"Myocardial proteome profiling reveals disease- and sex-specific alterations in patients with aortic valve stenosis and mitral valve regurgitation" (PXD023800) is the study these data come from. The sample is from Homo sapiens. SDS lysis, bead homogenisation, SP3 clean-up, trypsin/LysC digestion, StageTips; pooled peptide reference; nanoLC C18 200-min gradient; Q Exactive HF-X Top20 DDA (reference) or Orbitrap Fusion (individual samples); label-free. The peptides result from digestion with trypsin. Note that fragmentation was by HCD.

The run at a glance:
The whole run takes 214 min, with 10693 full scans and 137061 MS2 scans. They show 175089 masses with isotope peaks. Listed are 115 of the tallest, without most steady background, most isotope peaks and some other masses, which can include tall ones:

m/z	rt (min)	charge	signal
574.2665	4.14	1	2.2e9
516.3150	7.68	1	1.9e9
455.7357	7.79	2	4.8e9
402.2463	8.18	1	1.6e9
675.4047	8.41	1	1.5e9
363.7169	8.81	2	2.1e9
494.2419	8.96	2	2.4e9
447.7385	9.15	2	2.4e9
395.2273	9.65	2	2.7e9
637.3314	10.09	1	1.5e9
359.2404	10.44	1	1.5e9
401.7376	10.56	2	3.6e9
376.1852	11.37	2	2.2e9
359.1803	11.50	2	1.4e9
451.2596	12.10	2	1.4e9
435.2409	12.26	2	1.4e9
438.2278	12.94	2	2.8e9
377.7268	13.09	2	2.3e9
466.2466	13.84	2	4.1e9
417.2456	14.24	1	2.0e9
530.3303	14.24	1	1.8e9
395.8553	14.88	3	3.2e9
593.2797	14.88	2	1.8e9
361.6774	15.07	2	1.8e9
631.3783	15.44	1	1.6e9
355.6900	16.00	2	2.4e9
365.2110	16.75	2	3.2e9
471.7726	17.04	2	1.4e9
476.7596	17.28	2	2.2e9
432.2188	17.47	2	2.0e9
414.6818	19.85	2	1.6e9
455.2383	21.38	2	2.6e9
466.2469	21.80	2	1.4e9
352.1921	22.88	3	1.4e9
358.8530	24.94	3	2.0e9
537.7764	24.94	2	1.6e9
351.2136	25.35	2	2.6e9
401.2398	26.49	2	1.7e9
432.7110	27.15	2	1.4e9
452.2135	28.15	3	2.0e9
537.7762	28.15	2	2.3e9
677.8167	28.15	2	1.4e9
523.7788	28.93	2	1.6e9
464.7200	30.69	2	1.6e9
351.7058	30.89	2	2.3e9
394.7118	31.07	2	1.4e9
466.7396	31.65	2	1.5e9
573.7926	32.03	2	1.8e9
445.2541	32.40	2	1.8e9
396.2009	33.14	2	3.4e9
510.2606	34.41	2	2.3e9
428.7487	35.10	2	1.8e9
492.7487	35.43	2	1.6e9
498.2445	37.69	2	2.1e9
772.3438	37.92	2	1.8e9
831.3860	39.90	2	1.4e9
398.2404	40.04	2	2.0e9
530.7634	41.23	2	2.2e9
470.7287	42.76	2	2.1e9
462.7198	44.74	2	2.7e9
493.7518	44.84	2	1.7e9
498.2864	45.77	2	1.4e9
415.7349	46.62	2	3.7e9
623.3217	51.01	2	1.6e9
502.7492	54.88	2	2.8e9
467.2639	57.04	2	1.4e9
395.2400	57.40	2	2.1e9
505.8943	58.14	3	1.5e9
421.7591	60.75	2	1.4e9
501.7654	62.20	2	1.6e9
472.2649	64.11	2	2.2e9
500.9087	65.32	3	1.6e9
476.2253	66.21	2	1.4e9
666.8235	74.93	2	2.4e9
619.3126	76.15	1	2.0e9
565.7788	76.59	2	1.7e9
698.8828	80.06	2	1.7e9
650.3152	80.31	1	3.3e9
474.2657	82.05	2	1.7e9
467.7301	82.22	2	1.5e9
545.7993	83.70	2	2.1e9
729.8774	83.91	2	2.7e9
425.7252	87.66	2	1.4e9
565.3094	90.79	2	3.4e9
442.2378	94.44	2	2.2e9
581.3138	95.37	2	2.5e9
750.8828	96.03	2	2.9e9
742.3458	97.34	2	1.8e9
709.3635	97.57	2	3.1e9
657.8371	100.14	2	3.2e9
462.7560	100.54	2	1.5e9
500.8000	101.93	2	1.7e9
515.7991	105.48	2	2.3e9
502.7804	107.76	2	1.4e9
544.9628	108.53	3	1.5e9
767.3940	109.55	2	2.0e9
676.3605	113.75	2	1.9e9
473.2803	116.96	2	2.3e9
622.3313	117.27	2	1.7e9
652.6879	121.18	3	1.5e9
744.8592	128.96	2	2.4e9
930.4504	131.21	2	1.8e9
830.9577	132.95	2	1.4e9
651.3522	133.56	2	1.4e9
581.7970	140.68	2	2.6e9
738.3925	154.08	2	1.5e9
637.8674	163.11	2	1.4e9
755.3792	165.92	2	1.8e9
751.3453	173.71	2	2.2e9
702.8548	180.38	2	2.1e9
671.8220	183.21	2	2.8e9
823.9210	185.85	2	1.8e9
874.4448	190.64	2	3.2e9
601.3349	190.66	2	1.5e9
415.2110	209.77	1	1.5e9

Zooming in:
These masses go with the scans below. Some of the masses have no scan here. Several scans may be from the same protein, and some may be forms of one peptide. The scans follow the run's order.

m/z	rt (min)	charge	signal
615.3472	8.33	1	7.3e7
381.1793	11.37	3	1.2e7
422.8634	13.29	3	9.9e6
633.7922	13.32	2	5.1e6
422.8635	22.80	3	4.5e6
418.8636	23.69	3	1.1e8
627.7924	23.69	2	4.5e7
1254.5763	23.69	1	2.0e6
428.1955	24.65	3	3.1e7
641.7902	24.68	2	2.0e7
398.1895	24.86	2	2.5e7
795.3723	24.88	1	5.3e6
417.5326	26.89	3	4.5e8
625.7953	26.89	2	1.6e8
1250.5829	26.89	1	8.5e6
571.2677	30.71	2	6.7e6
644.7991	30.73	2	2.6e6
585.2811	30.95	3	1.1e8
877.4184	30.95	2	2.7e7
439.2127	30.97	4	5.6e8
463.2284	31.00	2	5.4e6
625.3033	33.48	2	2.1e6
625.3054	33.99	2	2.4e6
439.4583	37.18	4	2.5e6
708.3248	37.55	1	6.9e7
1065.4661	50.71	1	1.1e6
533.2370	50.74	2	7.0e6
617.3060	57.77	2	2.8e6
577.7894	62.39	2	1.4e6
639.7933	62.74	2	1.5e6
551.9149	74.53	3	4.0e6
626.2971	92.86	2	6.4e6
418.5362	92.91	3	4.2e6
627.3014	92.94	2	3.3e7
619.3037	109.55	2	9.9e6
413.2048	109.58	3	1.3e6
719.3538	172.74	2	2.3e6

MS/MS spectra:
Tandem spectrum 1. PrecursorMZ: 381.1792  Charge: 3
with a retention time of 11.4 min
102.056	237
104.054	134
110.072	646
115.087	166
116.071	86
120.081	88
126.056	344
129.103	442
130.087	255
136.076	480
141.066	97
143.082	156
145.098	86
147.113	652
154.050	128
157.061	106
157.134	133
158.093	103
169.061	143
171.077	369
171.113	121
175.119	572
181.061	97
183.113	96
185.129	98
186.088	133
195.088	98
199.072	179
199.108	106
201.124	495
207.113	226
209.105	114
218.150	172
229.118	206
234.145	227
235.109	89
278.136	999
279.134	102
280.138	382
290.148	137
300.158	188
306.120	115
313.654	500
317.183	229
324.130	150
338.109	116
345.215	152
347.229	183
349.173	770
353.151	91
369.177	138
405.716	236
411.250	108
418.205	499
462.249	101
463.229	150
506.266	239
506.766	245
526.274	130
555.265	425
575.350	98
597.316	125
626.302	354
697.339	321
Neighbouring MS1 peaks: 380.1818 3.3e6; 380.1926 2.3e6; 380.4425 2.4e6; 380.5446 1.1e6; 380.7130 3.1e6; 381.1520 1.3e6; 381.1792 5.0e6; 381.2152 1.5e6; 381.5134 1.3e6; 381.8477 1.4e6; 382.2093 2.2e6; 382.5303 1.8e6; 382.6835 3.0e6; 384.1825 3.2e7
Peak annotations: 175.119 y1 | 290.148 y2 | 418.205 y3 | 555.265 y4 | 278.136 y4(2+) | 626.302 y5 | 313.654 y5(2+) | 697.339 y6 | 349.173 y6(2+) | 405.716 y7(2+) | 463.229 y8(2+) | 158.093 y1-NH3 | 199.072 b2-H2O | 102.056 a1 | 115.087 int AA-CO | 143.082 int AA | 157.134 int LA-CO | 185.129 int LA | 201.124 int DL-CO | 209.105 int AH | 229.118 int DL | 280.138 int AAH | 300.158 int DLA | 110.072 imm H
Candidate sequences:
1. ESDLAAHQDR | very high, 99%

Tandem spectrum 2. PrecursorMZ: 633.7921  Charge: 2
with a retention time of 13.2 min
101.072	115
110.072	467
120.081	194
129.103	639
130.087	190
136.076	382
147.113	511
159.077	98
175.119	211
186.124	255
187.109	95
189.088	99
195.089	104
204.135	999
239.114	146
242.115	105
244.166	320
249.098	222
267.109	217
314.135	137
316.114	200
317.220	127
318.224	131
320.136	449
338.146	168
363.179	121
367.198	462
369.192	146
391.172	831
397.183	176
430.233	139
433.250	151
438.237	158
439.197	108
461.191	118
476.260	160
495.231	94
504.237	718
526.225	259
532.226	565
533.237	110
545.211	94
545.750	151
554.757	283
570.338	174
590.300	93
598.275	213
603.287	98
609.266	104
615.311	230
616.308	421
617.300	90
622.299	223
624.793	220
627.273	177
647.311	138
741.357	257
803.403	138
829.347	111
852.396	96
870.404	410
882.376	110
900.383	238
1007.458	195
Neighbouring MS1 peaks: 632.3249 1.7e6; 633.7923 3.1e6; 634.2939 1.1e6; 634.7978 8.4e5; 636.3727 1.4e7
Peak annotations: 147.113 y1 | 204.135 y2 | 367.198 y3 | 438.237 y4 | 741.357 y6 | 870.404 y7 | 1007.458 y8 | 504.237 y8(2+) | 554.757 y9(2+) | 598.275 y10(2+) | 159.077 b2 | 397.183 b4 | 526.225 b5 | 627.273 b6 | 829.347 b7 | 900.383 b8 | 532.226 b9(2+) | 129.103 y1-H2O | 130.087 y1-NH3 | 186.124 y2-H2O | 187.109 y2-NH3 | 852.396 y7-H2O | 495.231 y8-H2O(2+) | 545.750 y9-H2O(2+) | 242.115 b3-H2O | 609.266 b6-H2O | 882.376 b8-H2O | 624.793 p-H2O(2+) | 189.088 int ST | 239.114 int TH | 249.098 int HE-H2O | 267.109 int HE | 110.072 imm H | 136.076 imm Y
Candidate sequences:
1. ASTHETW[+15.9949]AYGK | high, 90%

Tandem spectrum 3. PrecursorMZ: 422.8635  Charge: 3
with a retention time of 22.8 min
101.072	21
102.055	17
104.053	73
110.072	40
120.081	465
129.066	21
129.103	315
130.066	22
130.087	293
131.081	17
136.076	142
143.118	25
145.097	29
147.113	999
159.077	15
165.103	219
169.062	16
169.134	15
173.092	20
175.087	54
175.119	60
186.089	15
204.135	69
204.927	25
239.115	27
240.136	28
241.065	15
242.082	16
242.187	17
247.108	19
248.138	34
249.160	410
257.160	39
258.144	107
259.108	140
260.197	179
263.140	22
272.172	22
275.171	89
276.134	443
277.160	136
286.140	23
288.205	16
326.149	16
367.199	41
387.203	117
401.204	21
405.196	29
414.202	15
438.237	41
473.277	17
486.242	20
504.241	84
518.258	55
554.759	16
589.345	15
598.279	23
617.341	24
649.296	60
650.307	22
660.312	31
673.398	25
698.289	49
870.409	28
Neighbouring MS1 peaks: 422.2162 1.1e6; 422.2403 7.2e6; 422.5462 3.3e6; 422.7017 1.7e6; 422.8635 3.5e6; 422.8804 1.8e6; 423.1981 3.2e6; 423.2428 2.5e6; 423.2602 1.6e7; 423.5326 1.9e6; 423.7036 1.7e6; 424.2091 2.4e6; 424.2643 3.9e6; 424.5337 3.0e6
The same neutral mass as scan 2, in a different charge state, but 10 min later. Shared peaks include that scan's b2, y1, y2, y3, y4, y7, y9(2+) and y10(2+).
Peak annotations: 147.113 y1 | 204.135 y2 | 367.199 y3 | 438.237 y4 | 870.409 y7 | 554.759 y9(2+) | 598.279 y10(2+) | 159.077 b2 | 129.103 y1-H2O | 130.087 y1-NH3 | 131.081 a2 | 326.149 int STH | 102.055 imm E | 110.072 imm H | 136.076 imm Y
Candidate sequences:
1. ASTHETW[+15.9949]AYGK | moderate, 70%

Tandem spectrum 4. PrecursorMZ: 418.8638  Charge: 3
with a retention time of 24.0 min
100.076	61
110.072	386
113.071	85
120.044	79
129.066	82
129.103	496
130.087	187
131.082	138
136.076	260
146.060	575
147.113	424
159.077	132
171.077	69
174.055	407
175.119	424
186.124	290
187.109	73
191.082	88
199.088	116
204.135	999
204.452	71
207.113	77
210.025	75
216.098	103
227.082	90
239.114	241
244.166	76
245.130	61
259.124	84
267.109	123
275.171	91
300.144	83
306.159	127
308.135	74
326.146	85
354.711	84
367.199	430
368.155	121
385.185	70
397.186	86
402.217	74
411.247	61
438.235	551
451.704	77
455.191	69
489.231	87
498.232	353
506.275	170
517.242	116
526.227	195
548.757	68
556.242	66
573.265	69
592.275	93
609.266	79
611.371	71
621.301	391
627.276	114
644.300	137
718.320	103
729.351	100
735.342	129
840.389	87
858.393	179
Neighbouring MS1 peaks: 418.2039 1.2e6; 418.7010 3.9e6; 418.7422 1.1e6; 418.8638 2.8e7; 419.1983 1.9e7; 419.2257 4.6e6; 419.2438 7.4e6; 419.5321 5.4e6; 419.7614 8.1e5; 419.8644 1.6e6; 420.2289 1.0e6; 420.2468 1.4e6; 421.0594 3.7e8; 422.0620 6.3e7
Compared with scan 2, the neutral mass is about 12.00 Da lighter. Recurring here: scan 2's b2, b4, b5, b6, y1, y2, y3 and y4. Shifted by that mass, divided by the ion's charge: that scan's y6 to 729.351, y7 to 858.393, y8(2+) to 498.232, y9(2+) to 548.757, y10(2+) to 592.275.
Peak annotations: 147.113 y1 | 204.135 y2 | 367.199 y3 | 438.235 y4 | 729.351 y6 | 858.393 y7 | 498.232 y8(2+) | 548.757 y9(2+) | 592.275 y10(2+) | 159.077 b2 | 397.186 b4 | 526.227 b5 | 627.276 b6 | 129.103 y1-H2O | 130.087 y1-NH3 | 186.124 y2-H2O | 187.109 y2-NH3 | 840.389 y7-H2O | 489.231 y8-H2O(2+) | 609.266 b6-H2O | 131.082 a2 | 239.114 int TH | 267.109 int HE | 308.135 int STH-H2O | 326.146 int STH | 368.155 int THE | 455.191 int STHE | 110.072 imm H | 136.076 imm Y
Candidate sequences:
1. ASTHETW[+3.9949]AYGK | high, 90%

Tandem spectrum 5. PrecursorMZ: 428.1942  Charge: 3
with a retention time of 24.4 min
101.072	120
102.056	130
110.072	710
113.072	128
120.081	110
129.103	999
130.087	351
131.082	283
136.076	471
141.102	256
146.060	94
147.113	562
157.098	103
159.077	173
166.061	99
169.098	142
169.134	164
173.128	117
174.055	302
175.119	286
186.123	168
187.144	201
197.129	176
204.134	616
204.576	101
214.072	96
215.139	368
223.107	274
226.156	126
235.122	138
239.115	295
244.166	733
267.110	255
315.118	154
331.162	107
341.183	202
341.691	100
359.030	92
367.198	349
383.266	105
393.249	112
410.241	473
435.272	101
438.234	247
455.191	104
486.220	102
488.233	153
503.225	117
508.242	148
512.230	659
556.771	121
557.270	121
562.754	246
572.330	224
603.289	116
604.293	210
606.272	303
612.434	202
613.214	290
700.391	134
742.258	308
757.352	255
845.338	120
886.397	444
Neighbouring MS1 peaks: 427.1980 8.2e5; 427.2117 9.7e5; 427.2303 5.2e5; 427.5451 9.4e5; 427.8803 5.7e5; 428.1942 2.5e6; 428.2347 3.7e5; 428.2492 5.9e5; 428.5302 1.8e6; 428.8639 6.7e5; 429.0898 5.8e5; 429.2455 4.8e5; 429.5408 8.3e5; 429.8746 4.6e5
Against scan 2, the neutral mass is about 15.99 Da heavier. Recurring here: that scan's b2, y1, y2, y3 and y4. Moved by the same mass, divided by the ion's charge: scan 2's b7 to 845.338, y6 to 757.352, y7 to 886.397, y8(2+) to 512.230, y9(2+) to 562.754.
Peak annotations: 147.113 y1 | 204.134 y2 | 367.198 y3 | 438.234 y4 | 757.352 y6 | 886.397 y7 | 512.230 y8(2+) | 562.754 y9(2+) | 606.272 y10(2+) | 159.077 b2 | 845.338 b7 | 129.103 y1-H2O | 130.087 y1-NH3 | 186.123 y2-H2O | 503.225 y8-H2O(2+) | 131.082 a2 | 455.191 int STHE | 102.056 imm E | 110.072 imm H | 136.076 imm Y
Candidate sequences:
1. ASTHETW[+31.9898]AYGK | high, 90%

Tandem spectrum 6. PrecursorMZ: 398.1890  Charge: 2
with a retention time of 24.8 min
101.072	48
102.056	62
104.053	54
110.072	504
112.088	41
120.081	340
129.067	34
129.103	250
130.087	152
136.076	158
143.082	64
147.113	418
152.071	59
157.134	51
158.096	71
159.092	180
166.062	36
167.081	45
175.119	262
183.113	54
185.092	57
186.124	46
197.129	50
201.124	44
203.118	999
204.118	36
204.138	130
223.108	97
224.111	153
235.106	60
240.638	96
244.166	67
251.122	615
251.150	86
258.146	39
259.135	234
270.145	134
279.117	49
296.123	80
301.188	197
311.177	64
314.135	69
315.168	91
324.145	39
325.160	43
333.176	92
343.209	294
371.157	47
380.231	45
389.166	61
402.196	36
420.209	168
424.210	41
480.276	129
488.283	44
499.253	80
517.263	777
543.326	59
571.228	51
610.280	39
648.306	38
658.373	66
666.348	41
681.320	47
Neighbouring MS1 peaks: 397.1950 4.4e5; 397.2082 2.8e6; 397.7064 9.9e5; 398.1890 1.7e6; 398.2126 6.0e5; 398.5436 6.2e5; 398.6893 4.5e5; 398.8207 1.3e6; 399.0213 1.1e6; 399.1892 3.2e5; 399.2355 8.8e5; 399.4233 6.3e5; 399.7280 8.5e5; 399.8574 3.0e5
Peak annotations: 147.113 y1 | 204.138 y2 | 333.176 y3 | 420.209 y4 | 517.263 y5 | 259.135 y5(2+) | 648.306 y6 | 279.117 b2 | 129.103 y1-H2O | 130.087 y1-NH3 | 186.124 y2-H2O | 315.168 y3-H2O | 402.196 y4-H2O | 499.253 y5-H2O | 251.122 a2 | 296.123 int PSE-H2O | 314.135 int PSE | 371.157 int PSEG | 102.056 imm E | 104.053 imm M | 120.081 imm F
Candidate sequences:
1. FMPSEGK | very high, 99%

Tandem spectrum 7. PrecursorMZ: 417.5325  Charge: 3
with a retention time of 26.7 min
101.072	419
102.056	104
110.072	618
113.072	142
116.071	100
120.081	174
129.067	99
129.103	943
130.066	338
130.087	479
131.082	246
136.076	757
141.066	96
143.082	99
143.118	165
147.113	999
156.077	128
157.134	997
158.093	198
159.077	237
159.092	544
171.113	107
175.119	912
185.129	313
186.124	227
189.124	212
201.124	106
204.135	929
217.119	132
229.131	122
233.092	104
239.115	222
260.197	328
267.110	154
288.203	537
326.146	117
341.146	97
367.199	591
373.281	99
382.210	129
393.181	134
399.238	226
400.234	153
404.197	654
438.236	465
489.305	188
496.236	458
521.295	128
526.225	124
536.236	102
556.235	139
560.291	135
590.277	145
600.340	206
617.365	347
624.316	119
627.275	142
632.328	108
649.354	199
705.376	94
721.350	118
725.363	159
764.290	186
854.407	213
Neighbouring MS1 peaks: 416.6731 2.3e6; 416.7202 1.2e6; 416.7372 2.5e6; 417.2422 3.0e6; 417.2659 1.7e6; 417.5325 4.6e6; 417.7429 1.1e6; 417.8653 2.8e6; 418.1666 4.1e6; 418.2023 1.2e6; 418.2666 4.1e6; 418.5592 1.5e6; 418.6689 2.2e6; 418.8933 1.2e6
Against scan 4, the neutral mass is about 3.99 Da lighter. Shared peaks include scan 4's b2, b5, b6, y1, y2, y3 and y4. Moved by the same mass, divided by the ion's charge: that scan's y6 to 725.363, y7 to 854.407, y8(2+) to 496.236, y10(2+) to 590.277.
Peak annotations: 147.113 y1 | 204.135 y2 | 367.199 y3 | 438.236 y4 | 624.316 y5 | 725.363 y6 | 854.407 y7 | 496.236 y8(2+) | 590.277 y10(2+) | 159.077 b2 | 526.225 b5 | 627.275 b6 | 129.103 y1-H2O | 130.087 y1-NH3 | 186.124 y2-H2O | 141.066 b2-H2O | 131.082 a2 | 239.115 int TH | 267.110 int HE | 326.146 int STH | 102.056 imm E | 110.072 imm H | 136.076 imm Y | 159.092 imm W
Candidate sequences:
1. ASTHETWAYGK | very high, 99%

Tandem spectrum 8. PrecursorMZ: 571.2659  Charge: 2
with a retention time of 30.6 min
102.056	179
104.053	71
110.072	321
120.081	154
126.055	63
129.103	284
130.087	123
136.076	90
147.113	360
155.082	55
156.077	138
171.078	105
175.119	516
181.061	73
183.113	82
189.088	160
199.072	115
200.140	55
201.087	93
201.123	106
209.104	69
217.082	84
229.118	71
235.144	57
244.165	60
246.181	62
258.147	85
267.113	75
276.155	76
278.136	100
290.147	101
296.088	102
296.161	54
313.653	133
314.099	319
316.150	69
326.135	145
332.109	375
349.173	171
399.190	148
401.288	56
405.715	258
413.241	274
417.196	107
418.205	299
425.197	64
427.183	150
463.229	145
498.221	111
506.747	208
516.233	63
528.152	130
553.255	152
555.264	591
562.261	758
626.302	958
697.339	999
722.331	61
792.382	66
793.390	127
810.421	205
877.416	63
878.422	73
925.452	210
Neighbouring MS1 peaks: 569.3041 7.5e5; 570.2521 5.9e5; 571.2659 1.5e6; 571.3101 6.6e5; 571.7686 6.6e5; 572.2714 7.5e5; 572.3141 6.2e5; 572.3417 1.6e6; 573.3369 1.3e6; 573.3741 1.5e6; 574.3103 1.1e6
The same neutral mass as scan 1, at another charge, but 19 min later. Recurring here: that scan's y3, y4, y5, y5(2+), y6, y6(2+), y7(2+) and y8(2+).
Peak annotations: 175.119 y1 | 290.147 y2 | 418.205 y3 | 555.264 y4 | 626.302 y5 | 313.653 y5(2+) | 697.339 y6 | 349.173 y6(2+) | 810.421 y7 | 405.715 y7(2+) | 925.452 y8 | 463.229 y8(2+) | 506.747 y9(2+) | 217.082 b2 | 332.109 b3 | 516.233 b5 | 793.390 y7-NH3 | 199.072 b2-H2O | 314.099 b3-H2O | 427.183 b4-H2O | 498.221 b5-H2O | 102.056 a1 | 189.088 a2 | 562.261 p-H2O(2+) | 201.123 int DL-CO | 209.104 int AH | 229.118 int DL | 316.150 int SDL | 110.072 imm H
Candidate sequences:
1. ESDLAAHQDR | very high, 99%

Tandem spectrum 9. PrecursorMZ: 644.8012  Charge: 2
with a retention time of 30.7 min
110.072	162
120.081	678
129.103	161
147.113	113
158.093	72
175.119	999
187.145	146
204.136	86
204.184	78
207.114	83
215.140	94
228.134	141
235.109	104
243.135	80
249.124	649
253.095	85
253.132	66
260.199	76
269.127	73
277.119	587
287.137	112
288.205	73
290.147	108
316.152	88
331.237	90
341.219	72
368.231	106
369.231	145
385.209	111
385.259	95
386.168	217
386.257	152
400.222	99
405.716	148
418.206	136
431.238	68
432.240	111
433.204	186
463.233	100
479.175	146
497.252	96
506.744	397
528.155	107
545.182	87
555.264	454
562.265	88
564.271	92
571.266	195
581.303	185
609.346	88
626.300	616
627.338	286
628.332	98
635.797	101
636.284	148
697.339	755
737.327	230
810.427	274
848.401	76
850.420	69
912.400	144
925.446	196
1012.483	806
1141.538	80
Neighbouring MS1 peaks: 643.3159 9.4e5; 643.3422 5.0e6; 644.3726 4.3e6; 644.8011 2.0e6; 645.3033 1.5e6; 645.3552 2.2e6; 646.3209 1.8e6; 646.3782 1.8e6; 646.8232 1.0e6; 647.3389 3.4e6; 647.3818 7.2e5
Against scan 8, the neutral mass is about 147.07 Da heavier. The two peak together, so the shorter may have broken off the longer in the ion source. Shared peaks include that scan's y4, y5, y6, y7, y7(2+), y8, y8(2+) and y9(2+). Moved by the same mass: scan 8's b3 to 479.175 (b4 here).
Peak annotations: 175.119 y1 | 290.147 y2 | 418.206 y3 | 555.264 y4 | 626.300 y5 | 697.339 y6 | 810.427 y7 | 405.716 y7(2+) | 925.446 y8 | 463.233 y8(2+) | 1012.483 y9 | 506.744 y9(2+) | 1141.538 y10 | 571.266 y10(2+) | 277.119 b2 | 479.175 b4 | 158.093 y1-NH3 | 562.265 y10-H2O(2+) | 249.124 a2 | 635.797 p-H2O(2+) | 636.284 p-NH3(2+) | 316.152 int SDL | 110.072 imm H | 120.081 imm F
Candidate sequences:
1. FESDLAAHQDR | very high, 99%

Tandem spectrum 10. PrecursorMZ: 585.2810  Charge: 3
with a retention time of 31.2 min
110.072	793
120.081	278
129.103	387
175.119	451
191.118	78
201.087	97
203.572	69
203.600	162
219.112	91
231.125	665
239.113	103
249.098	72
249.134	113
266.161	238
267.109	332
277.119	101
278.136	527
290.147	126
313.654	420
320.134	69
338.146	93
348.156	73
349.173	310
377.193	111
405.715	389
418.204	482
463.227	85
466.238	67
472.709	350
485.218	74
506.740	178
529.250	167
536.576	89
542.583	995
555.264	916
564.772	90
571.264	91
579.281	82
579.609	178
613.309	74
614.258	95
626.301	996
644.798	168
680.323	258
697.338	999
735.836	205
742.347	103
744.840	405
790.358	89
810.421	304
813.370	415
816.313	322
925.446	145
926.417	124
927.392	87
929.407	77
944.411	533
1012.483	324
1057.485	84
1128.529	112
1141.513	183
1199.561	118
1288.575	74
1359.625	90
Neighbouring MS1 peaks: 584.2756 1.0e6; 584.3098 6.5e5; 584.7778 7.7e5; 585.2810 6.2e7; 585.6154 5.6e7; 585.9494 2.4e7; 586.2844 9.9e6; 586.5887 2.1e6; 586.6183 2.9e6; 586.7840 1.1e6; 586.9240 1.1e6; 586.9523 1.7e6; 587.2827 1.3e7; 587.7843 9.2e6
Relative to scan 9, the neutral mass is about 465.23 Da heavier. Recurring here: scan 9's y7, y7(2+), y8, y8(2+), y9, y9(2+), y10 and y10(2+). Moved by the same mass: scan 9's b2 to 742.347 (b6 here), b4 to 944.411 (b8 here).
Peak annotations: 175.119 y1 | 290.147 y2 | 418.204 y3 | 555.264 y4 | 278.136 y4(2+) | 626.301 y5 | 313.654 y5(2+) | 697.338 y6 | 349.173 y6(2+) | 810.421 y7 | 405.715 y7(2+) | 925.446 y8 | 463.227 y8(2+) | 1012.483 y9 | 506.740 y9(2+) | 1141.513 y10 | 571.264 y10(2+) | 1288.575 y11 | 644.798 y11(2+) | 1359.625 y12 | 680.323 y12(2+) | 744.840 y13(2+) | 813.370 y14(2+) | 542.583 y14(3+) | 266.161 b2 | 466.238 b4 | 613.309 b5 | 742.347 b6 | 944.411 b8 | 472.709 b8(2+) | 1057.485 b9 | 529.250 b9(2+) | 1128.529 b10 | 564.772 b10(2+) | 1199.561 b11 | 790.358 b14(2+) | 735.836 y13-H2O(2+) | 249.134 b2-NH3 | 377.193 b3-H2O | 927.392 b8-NH3 | 579.281 p-H2O(3+) | 579.609 p-NH3(3+) | 191.118 int AF-CO | 201.087 int EA | 219.112 int AF | 239.113 int HE-CO | 249.098 int HE-H2O | 267.109 int HE | 277.119 int FE | 320.134 int HEA-H2O | 338.146 int HEA | 348.156 int EAF | 485.218 int HEAF | 110.072 imm H | 120.081 imm F
Candidate sequences:
1. KHEAFESDLAAHQDR | very high, 99%

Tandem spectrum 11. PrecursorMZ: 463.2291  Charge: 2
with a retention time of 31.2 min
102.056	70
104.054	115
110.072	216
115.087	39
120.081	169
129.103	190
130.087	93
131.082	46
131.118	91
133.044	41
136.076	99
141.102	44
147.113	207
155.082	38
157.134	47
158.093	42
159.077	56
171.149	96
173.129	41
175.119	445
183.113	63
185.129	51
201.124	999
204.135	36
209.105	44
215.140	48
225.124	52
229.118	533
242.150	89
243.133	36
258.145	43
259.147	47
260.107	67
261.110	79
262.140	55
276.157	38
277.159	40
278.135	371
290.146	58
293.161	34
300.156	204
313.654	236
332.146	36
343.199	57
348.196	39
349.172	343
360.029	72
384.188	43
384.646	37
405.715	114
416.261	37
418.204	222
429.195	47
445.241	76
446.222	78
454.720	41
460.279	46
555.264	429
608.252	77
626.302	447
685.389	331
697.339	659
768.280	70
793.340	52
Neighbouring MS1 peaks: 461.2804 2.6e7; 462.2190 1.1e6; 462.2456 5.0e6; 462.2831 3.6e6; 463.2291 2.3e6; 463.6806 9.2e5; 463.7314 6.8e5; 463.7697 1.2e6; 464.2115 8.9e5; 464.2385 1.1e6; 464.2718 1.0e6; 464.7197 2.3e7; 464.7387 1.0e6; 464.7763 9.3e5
Relative to scan 1, the neutral mass is about 216.07 Da lighter. Shared peaks include scan 1's y3, y4, y4(2+), y5, y5(2+), y6, y6(2+) and y7(2+).
Peak annotations: 175.119 y1 | 290.146 y2 | 418.204 y3 | 555.264 y4 | 278.135 y4(2+) | 626.302 y5 | 313.654 y5(2+) | 697.339 y6 | 349.172 y6(2+) | 405.715 y7(2+) | 229.118 b2 | 300.156 b3 | 158.093 y1-NH3 | 201.124 a2 | 454.720 p-NH3(2+) | 157.134 int LA-CO | 185.129 int LA | 209.105 int AH | 110.072 imm H
Candidate sequences:
1. DLAAHQDR | very high, 99%

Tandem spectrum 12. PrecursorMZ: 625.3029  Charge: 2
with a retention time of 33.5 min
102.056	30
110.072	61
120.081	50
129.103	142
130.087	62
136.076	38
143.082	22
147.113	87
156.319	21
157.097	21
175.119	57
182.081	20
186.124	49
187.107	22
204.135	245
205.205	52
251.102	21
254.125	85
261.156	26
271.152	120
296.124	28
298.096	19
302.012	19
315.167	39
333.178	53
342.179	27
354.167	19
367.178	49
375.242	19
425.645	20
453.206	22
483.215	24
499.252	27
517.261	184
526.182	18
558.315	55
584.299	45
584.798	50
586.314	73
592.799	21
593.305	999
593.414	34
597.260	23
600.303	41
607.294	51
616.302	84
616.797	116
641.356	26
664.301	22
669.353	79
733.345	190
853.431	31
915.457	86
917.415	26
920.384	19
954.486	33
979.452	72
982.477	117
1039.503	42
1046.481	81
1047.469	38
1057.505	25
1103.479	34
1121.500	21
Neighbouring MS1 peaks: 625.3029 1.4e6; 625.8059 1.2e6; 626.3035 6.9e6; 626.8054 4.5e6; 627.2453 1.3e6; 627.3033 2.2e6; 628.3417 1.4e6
Against scan 6, this peptide measures about 454.23 Da heavier. Shared peaks include scan 6's y1, y2, y3 and y5. Moved by the same mass: scan 6's b2 to 733.345 (b6 here).
Peak annotations: 147.113 y1 | 204.135 y2 | 333.178 y3 | 517.261 y5 | 664.301 y6 | 979.452 y9 | 271.152 b2 | 586.314 b5 | 733.345 b6 | 367.178 b6(2+) | 917.415 b8 | 1046.481 b9 | 1103.479 b10 | 129.103 y1-H2O | 130.087 y1-NH3 | 186.124 y2-H2O | 187.107 y2-NH3 | 315.167 y3-H2O | 499.252 y5-H2O | 600.303 y6-CH4SO | 915.457 y9-CH4SO | 254.125 b2-NH3 | 669.353 b6-CH4SO | 853.431 b8-CH4SO | 982.477 b9-CH4SO | 1039.503 b10-CH4SO | 558.315 a5 | 593.305 p-CH4SO(2+) | 616.302 p-H2O(2+) | 616.797 p-NH3(2+) | 102.056 imm E | 120.081 imm F
Candidate sequences:
1. NRPAFM[+15.9949]PSEGK | very high, 99%

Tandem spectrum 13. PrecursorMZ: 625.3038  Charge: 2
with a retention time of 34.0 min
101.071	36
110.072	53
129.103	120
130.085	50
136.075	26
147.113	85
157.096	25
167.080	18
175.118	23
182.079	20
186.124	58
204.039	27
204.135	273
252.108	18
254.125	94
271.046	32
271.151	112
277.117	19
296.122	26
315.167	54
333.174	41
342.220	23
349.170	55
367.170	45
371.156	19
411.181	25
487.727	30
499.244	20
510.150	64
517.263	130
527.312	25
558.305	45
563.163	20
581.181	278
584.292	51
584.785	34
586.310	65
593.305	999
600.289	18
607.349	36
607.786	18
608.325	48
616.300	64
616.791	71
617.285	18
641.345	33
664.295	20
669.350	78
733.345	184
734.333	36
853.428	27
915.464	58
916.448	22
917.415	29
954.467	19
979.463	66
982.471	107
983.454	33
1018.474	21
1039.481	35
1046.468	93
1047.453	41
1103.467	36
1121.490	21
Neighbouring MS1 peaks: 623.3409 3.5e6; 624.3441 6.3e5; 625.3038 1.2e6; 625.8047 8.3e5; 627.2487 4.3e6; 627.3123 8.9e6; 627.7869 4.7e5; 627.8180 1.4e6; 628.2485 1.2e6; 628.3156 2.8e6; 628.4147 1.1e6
Same precursor as scan 12. The peaks in common include that scan's b8, b9, y1, y2, y3, y5, y6 and y9.
Peak annotations: 147.113 y1 | 204.135 y2 | 333.174 y3 | 517.263 y5 | 664.295 y6 | 979.463 y9 | 271.151 b2 | 586.310 b5 | 733.345 b6 | 367.170 b6(2+) | 917.415 b8 | 1046.468 b9 | 129.103 y1-H2O | 130.085 y1-NH3 | 186.124 y2-H2O | 315.167 y3-H2O | 499.244 y5-H2O | 254.125 b2-NH3 | 669.350 b6-CH4SO | 853.428 b8-CH4SO | 982.471 b9-CH4SO | 1018.474 a9 | 593.305 p-CH4SO(2+) | 616.300 p-H2O(2+) | 616.791 p-NH3(2+) | 371.156 int PSEG
Candidate sequences:
1. NRPAFM[+15.9949]PSEGK | very high, 99%

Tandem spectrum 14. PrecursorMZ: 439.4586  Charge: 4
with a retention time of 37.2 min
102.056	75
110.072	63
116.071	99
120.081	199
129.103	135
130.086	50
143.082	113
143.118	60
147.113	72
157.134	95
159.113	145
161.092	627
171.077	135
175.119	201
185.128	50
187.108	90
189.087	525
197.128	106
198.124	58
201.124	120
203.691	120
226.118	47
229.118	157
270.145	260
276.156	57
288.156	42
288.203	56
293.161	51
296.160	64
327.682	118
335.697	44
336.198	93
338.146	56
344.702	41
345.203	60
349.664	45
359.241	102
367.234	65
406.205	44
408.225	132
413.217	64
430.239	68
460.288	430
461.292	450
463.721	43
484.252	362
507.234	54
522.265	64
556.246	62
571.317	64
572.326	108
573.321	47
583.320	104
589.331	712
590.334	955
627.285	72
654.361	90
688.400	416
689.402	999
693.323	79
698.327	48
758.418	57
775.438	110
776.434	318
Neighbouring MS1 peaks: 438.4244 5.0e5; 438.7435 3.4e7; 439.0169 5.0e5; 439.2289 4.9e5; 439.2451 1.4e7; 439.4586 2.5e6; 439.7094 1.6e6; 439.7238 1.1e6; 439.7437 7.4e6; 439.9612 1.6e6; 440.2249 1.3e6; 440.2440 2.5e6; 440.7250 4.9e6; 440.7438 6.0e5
Against scan 10, this peptide measures about 0.98 Da heavier. The peaks in common include scan 10's y1. Moved by the same mass, divided by the ion's charge: that scan's y4 to 556.246, y5 to 627.285, y6 to 698.327, y6(2+) to 349.664, y7(2+) to 406.205.
Peak annotations: 175.119 y1 | 556.246 y4 | 627.285 y5 | 698.327 y6 | 349.664 y6(2+) | 406.205 y7(2+) | 463.721 y8(2+) | 507.234 y9(2+) | 102.056 imm E | 110.072 imm H | 120.081 imm F
Candidate sequences:
1. KHEAFESDLAAHQ[+0.9840]DR | high, 85%

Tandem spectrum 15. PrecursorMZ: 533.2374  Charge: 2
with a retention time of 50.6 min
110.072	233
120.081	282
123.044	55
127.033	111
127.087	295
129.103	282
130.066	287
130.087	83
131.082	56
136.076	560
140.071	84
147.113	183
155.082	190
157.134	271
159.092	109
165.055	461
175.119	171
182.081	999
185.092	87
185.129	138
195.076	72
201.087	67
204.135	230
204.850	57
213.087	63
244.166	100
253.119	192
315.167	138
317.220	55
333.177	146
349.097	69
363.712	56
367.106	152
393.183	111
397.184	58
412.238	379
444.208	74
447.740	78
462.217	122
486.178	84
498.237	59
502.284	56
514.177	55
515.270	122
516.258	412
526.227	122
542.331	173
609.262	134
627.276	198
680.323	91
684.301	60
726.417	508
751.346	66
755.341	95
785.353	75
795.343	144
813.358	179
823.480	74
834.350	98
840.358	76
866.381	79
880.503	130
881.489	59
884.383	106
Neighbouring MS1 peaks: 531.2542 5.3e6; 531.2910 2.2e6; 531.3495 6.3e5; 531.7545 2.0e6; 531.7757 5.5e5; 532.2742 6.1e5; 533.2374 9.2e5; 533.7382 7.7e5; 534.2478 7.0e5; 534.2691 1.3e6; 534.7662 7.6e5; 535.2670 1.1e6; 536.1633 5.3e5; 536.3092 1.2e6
Relative to scan 7, this peptide measures about 185.12 Da lighter. Shared peaks include scan 7's b5 and b6. Moved by the same mass: that scan's y3 to 182.081 (y1 here), y4 to 253.119 (y2 here).
Peak annotations: 182.081 y1 | 253.119 y2 | 397.184 b4 | 526.227 b5 | 627.276 b6 | 813.358 b7 | 609.262 b6-H2O | 795.343 b7-H2O | 866.381 b8-H2O | 131.082 a2 | 110.072 imm H | 136.076 imm Y | 159.092 imm W
Candidate sequences:
1. ASTHETWAY | very high, 99%

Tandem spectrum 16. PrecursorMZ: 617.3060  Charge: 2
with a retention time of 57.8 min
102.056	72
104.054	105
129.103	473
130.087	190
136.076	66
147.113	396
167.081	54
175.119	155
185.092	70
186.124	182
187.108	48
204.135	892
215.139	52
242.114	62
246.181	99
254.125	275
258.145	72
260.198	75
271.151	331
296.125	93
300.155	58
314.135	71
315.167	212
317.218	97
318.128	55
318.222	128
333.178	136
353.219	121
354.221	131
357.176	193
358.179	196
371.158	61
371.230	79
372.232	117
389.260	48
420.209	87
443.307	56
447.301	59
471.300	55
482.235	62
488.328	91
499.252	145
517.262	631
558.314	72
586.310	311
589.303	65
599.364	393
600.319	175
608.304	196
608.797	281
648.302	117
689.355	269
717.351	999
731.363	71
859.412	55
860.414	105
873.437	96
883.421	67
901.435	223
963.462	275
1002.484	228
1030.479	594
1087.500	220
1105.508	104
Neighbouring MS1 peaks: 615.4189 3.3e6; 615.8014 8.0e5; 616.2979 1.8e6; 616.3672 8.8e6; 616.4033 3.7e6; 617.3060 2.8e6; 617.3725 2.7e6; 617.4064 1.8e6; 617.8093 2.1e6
Compared with scan 12, the neutral mass is about 15.99 Da lighter. Shared peaks include scan 12's b2, b5, y1, y2, y3 and y5. Moved by the same mass: scan 12's b6 to 717.351, b8 to 901.435, b9 to 1030.479, b10 to 1087.500, y6 to 648.302.
Peak annotations: 147.113 y1 | 204.135 y2 | 333.178 y3 | 420.209 y4 | 517.262 y5 | 648.302 y6 | 963.462 y9 | 482.235 y9(2+) | 271.151 b2 | 586.310 b5 | 717.351 b6 | 901.435 b8 | 1030.479 b9 | 1087.500 b10 | 129.103 y1-H2O | 130.087 y1-NH3 | 186.124 y2-H2O | 187.108 y2-NH3 | 315.167 y3-H2O | 499.252 y5-H2O | 254.125 b2-NH3 | 883.421 b8-H2O | 558.314 a5 | 689.355 a6 | 873.437 a8 | 1002.484 a9 | 608.304 p-H2O(2+) | 608.797 p-NH3(2+) | 167.081 int PS-H2O | 185.092 int PS | 296.125 int PSE-H2O | 314.135 int PSE | 371.158 int PSEG | 102.056 imm E | 104.054 imm M
Candidate sequences:
1. NRPAFMPSEGK | very high, 99%

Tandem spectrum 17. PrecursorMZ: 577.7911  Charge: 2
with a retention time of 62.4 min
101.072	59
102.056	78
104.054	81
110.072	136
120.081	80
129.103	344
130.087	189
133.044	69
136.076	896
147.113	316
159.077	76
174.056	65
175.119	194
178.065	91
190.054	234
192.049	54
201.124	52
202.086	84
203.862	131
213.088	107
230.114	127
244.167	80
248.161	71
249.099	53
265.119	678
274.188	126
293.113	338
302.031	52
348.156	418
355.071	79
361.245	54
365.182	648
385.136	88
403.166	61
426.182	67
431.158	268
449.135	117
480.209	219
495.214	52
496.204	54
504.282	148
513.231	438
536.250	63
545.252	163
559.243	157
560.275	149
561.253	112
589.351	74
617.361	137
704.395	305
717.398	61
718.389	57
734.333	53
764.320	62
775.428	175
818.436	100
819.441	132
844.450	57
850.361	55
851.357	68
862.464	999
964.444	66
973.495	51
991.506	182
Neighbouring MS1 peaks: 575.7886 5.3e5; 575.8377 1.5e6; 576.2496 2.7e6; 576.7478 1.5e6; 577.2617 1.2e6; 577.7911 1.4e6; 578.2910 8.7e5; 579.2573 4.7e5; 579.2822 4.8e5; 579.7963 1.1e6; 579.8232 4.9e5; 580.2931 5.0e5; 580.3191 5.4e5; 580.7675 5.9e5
Peak annotations: 175.119 y1 | 274.188 y2 | 504.282 y4 | 617.361 y5 | 704.395 y6 | 775.428 y7 | 862.464 y8 | 991.506 y9 | 293.113 b2 | 844.450 y8-H2O | 973.495 y9-H2O | 734.333 b7-H2O | 265.119 a2 | 102.056 imm E | 136.076 imm Y
Candidate sequences:
1. YESASLTEVR | very high, 99%

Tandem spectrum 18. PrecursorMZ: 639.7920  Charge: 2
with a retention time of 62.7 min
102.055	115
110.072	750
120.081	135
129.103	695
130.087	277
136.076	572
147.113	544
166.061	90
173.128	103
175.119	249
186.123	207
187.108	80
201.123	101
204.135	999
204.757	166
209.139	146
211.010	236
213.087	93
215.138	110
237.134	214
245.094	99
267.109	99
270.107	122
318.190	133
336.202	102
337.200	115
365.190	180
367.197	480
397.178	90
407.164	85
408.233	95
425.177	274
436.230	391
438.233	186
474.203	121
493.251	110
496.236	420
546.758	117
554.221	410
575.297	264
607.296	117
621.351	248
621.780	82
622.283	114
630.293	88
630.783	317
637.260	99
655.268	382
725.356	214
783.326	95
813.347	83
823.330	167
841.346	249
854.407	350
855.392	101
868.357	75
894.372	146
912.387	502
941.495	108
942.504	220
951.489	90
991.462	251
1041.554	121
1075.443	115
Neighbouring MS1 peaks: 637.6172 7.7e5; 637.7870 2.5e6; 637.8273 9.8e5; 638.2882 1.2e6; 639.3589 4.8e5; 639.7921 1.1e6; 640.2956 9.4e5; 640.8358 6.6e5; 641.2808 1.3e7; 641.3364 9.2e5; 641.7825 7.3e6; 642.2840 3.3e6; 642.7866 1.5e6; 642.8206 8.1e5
Relative to scan 7, the neutral mass is about 27.99 Da heavier. Shared peaks include scan 7's y1, y2, y3, y4, y6, y7 and y8(2+). Moved by the same mass: that scan's b5 to 554.221, b6 to 655.268.
Peak annotations: 147.113 y1 | 204.135 y2 | 367.197 y3 | 438.233 y4 | 725.356 y6 | 854.407 y7 | 991.462 y8 | 496.236 y8(2+) | 546.758 y9(2+) | 425.177 b4 | 554.221 b5 | 655.268 b6 | 841.346 b7 | 912.387 b8 | 1075.443 b9 | 129.103 y1-H2O | 130.087 y1-NH3 | 186.123 y2-H2O | 187.108 y2-NH3 | 607.296 y5-NH3 | 270.107 b3-H2O | 407.164 b4-H2O | 637.260 b6-H2O | 823.330 b7-H2O | 894.372 b8-H2O | 813.347 a7 | 630.783 p-H2O(2+) | 267.109 int HE | 102.055 imm E | 110.072 imm H | 136.076 imm Y
Candidate sequences:
1. [+27.9949]-ASTHETWAYGK | moderate, 70%
2. AS[+27.9949]THETWAYGK | very low, 20%
Localization is not certain.

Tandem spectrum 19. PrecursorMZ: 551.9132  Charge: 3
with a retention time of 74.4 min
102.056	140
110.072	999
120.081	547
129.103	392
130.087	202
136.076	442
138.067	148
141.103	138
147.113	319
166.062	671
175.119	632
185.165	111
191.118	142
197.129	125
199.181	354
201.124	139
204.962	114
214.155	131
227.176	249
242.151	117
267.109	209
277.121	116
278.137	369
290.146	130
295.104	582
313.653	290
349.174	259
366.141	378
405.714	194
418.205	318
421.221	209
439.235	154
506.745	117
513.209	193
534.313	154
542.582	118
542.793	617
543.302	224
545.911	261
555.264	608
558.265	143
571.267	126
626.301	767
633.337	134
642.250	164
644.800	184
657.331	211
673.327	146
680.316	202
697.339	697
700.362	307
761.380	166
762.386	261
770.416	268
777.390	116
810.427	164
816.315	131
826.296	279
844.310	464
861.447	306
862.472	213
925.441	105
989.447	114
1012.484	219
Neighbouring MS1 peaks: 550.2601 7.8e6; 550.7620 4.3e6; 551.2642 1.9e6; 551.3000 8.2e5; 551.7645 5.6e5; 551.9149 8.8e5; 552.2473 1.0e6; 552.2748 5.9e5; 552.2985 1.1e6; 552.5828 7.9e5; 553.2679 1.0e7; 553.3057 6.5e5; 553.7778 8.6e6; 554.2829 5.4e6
Against scan 10, this peptide measures about 100.10 Da lighter. Shared peaks include that scan's y7, y7(2+), y8, y9, y9(2+), y10(2+), y11(2+) and y12(2+). Shifted by that mass: that scan's b2 to 166.062 (b1 here), b4 to 366.141 (b3 here), b5 to 513.209 (b4 here), b6 to 642.250 (b5 here), b8 to 844.310 (b7 here).
Peak annotations: 175.119 y1 | 290.146 y2 | 418.205 y3 | 555.264 y4 | 278.137 y4(2+) | 626.301 y5 | 313.653 y5(2+) | 697.339 y6 | 349.174 y6(2+) | 810.427 y7 | 405.714 y7(2+) | 925.441 y8 | 1012.484 y9 | 506.745 y9(2+) | 571.267 y10(2+) | 644.800 y11(2+) | 680.316 y12(2+) | 166.062 b1 | 295.104 b2 | 366.141 b3 | 513.209 b4 | 642.250 b5 | 844.310 b7 | 826.296 b7-H2O | 138.067 a1 | 267.109 a2 | 816.315 a7 | 545.911 p-H2O(3+) | 277.121 int FE | 102.056 imm E | 110.072 imm H | 120.081 imm F
Candidate sequences:
1. [+27.9949]-HEAFESDLAAHQDR | high, 85%

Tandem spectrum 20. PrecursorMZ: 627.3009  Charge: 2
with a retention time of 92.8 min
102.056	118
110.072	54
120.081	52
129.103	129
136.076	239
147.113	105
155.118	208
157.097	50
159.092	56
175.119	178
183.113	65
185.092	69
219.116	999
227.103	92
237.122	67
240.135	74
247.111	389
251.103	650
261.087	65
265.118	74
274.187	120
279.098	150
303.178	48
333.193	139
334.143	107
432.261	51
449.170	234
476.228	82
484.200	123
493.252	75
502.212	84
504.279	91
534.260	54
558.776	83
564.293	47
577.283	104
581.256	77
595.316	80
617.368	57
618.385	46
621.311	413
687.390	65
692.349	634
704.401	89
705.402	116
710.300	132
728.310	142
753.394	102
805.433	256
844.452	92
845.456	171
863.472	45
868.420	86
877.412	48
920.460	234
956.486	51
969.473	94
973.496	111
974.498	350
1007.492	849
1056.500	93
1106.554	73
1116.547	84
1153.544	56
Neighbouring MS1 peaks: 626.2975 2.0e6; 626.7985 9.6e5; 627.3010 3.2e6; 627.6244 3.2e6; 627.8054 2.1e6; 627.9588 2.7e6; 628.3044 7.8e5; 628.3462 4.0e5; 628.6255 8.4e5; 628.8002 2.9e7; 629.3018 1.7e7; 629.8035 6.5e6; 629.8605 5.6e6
Peak annotations: 175.119 y1 | 303.178 y2 | 493.252 y3 | 564.293 y4 | 621.311 y5 | 692.349 y6 | 805.433 y7 | 920.460 y8 | 1007.492 y9 | 1106.554 y10 | 247.111 b2 | 334.143 b3 | 449.170 b4 | 476.228 y3-NH3 | 183.113 b2-CH4SO | 219.116 a2 | 159.092 imm W
Candidate sequences:
1. M[+15.9949]VSDIAGAW[+3.9949]QR | high, 90%

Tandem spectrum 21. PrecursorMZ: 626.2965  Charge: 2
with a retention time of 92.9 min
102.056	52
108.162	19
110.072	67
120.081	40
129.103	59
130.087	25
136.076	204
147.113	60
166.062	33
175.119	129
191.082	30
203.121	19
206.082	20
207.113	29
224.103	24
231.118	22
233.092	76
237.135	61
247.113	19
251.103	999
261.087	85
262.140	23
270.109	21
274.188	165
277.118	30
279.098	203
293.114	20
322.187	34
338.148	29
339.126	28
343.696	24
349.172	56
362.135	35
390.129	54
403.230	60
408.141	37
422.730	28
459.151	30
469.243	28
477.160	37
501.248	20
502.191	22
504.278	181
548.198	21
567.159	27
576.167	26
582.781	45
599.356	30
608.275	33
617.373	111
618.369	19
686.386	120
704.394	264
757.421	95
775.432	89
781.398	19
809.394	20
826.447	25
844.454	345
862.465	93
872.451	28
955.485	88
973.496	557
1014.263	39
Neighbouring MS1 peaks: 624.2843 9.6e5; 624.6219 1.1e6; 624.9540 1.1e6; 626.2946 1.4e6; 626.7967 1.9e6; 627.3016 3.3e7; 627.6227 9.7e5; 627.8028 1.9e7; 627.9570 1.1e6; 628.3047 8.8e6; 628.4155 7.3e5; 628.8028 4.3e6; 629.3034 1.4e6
Against scan 17, the neutral mass is about 97.01 Da heavier. Recurring here: that scan's y1, y2, y4, y6 and y7.
Peak annotations: 175.119 y1 | 274.188 y2 | 403.230 y3 | 504.278 y4 | 704.394 y6 | 775.432 y7 | 844.454 y8 | 422.730 y8(2+) | 973.496 y9 | 279.098 b2 | 408.141 b3 | 477.160 b4 | 548.198 b5 | 599.356 y5-H2O | 686.386 y6-H2O | 343.696 y6-H2O(2+) | 757.421 y7-H2O | 826.447 y8-H2O | 955.485 y9-H2O | 261.087 b2-H2O | 390.129 b3-H2O | 459.151 b4-H2O | 251.103 a2 | 270.109 int ES[-18.0106]A | 293.114 int YE | 362.135 int YES[-18.0106] | 102.056 imm E | 136.076 imm Y
Candidate sequences:
1. DYES[-18.0106]ASLTEVR | high, 85%

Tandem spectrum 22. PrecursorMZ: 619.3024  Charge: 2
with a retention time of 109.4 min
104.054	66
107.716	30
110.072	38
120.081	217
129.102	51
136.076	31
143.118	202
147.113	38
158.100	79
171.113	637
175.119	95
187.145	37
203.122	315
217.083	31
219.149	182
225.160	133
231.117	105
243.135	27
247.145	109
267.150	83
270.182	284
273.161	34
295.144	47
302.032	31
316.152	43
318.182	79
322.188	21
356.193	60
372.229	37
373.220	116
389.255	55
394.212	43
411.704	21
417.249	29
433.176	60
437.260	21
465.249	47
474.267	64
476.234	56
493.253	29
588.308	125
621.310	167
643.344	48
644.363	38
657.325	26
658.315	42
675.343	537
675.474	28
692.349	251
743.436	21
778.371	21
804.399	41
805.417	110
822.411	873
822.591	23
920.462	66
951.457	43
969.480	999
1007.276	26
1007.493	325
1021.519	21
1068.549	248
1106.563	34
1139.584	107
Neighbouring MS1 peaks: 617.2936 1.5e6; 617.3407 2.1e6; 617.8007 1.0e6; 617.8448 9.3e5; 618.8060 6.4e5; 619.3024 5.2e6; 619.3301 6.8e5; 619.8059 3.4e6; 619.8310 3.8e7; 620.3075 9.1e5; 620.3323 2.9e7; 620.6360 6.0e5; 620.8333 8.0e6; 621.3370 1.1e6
Compared with scan 20, this peptide measures about 16.00 Da lighter. The peaks in common include scan 20's y1, y3, y5, y6, y8, y9 and y10. Moved by the same mass: that scan's b2 to 231.117, b4 to 433.176.
Peak annotations: 175.119 y1 | 493.253 y3 | 621.310 y5 | 692.349 y6 | 920.462 y8 | 1007.493 y9 | 1106.563 y10 | 231.117 b2 | 433.176 b4 | 203.122 a2 | 316.152 int SDI | 104.054 imm M
Candidate sequences:
1. MVSDIAGAW[+3.9949]QR | high, 90%

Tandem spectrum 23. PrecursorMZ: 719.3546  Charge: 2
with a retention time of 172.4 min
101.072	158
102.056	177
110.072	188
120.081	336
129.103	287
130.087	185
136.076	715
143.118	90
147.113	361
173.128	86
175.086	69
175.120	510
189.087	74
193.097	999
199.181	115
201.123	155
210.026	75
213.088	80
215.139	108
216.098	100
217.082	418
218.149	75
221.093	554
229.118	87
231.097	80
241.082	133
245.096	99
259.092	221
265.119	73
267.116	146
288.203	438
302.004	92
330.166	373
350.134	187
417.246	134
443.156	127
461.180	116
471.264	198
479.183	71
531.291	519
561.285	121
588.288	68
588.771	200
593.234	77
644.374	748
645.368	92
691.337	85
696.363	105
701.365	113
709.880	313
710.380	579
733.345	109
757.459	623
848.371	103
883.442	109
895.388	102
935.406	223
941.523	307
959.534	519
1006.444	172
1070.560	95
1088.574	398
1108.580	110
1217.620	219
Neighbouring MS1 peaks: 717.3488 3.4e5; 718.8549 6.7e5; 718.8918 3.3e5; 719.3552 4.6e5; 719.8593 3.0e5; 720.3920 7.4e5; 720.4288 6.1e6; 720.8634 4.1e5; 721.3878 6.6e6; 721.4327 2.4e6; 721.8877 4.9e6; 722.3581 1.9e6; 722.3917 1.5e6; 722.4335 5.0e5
Peak annotations: 175.120 y1 | 288.203 y2 | 417.246 y3 | 531.291 y4 | 644.374 y5 | 757.459 y6 | 959.534 y7 | 1088.574 y8 | 1217.620 y9 | 221.093 b2 | 350.134 b3 | 479.183 b4 | 941.523 y7-H2O | 471.264 y7-H2O(2+) | 1070.560 y8-H2O | 193.097 a2 | 231.097 int EE-CO | 241.082 int EE-H2O | 259.092 int EE | 102.056 imm E | 136.076 imm Y
Candidate sequences:
1. GYEEW[+15.9949]LLNEIR | high, 90%

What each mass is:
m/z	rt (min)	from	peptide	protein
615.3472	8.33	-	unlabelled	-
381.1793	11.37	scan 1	ESDLAAHQDR	ACTN2 (or a close relative)
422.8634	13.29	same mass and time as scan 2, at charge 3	ASTHETW[+15.9949]AYGK	ACTN2
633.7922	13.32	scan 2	ASTHETW[+15.9949]AYGK	ACTN2
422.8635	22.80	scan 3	ASTHETW[+15.9949]AYGK (uncertain)	ACTN2, if the peptide is right
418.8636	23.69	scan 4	ASTHETW[+3.9949]AYGK	ACTN2
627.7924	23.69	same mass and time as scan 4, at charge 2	ASTHETW[+3.9949]AYGK	ACTN2
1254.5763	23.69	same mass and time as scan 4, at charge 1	ASTHETW[+3.9949]AYGK	ACTN2
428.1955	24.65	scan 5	ASTHETW[+31.9898]AYGK	ACTN2
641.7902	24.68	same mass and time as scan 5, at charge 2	ASTHETW[+31.9898]AYGK	ACTN2
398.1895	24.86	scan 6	FMPSEGK	ACTN2 (or a close relative)
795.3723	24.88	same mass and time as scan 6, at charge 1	FMPSEGK	ACTN2 (or a close relative)
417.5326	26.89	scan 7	ASTHETWAYGK	ACTN2
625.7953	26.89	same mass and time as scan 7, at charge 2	ASTHETWAYGK	ACTN2
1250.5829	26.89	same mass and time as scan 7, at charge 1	ASTHETWAYGK	ACTN2
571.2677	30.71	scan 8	ESDLAAHQDR	ACTN2 (or a close relative)
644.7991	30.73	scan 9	FESDLAAHQDR	ACTN2 (or a close relative)
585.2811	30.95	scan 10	KHEAFESDLAAHQDR	ACTN2 (or a close relative)
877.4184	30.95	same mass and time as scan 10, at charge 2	KHEAFESDLAAHQDR	ACTN2 (or a close relative)
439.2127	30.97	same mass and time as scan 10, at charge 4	KHEAFESDLAAHQDR	ACTN2 (or a close relative)
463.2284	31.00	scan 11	DLAAHQDR	ACTN2 (or a close relative)
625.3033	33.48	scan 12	NRPAFM[+15.9949]PSEGK	ACTN2 (or a close relative)
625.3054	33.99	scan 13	NRPAFM[+15.9949]PSEGK	ACTN2 (or a close relative)
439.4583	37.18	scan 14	KHEAFESDLAAHQ[+0.9840]DR	ACTN2 (or a close relative)
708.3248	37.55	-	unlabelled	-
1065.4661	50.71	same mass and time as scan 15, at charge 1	ASTHETWAY	ACTN2
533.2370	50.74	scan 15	ASTHETWAY	ACTN2
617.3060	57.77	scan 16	NRPAFMPSEGK	ACTN2 (or a close relative)
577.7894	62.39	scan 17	YESASLTEVR	ACTN2
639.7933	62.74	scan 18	[+27.9949]-ASTHETWAYGK (site uncertain)	ACTN2
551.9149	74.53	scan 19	[+27.9949]-HEAFESDLAAHQDR	ACTN2 (or a close relative)
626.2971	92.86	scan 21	DYES[-18.0106]ASLTEVR	ACTN2
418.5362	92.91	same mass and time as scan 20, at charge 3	M[+15.9949]VSDIAGAW[+3.9949]QR	ACTN2
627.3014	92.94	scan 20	M[+15.9949]VSDIAGAW[+3.9949]QR	ACTN2
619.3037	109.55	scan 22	MVSDIAGAW[+3.9949]QR	ACTN2
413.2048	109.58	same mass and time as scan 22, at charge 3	MVSDIAGAW[+3.9949]QR	ACTN2
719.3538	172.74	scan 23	GYEEW[+15.9949]LLNEIR	ACTN2 (or a close relative)

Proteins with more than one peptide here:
- Scans 1, 2, 4, 5, 6, 7, 8, 9, 10, 11, 12, 13, 14, 15, 16, 17, 18, 19, 20, 21, 22 and 23: 13 peptides of Alpha-actinin-2 (ACTN2, P35609). These scans cover residues 356-377, 384-394, 410-420, 428-438 and 443-457 of its 894 residues. 8 of the peptides could also come from a close relative. Scan 3 may belong here too.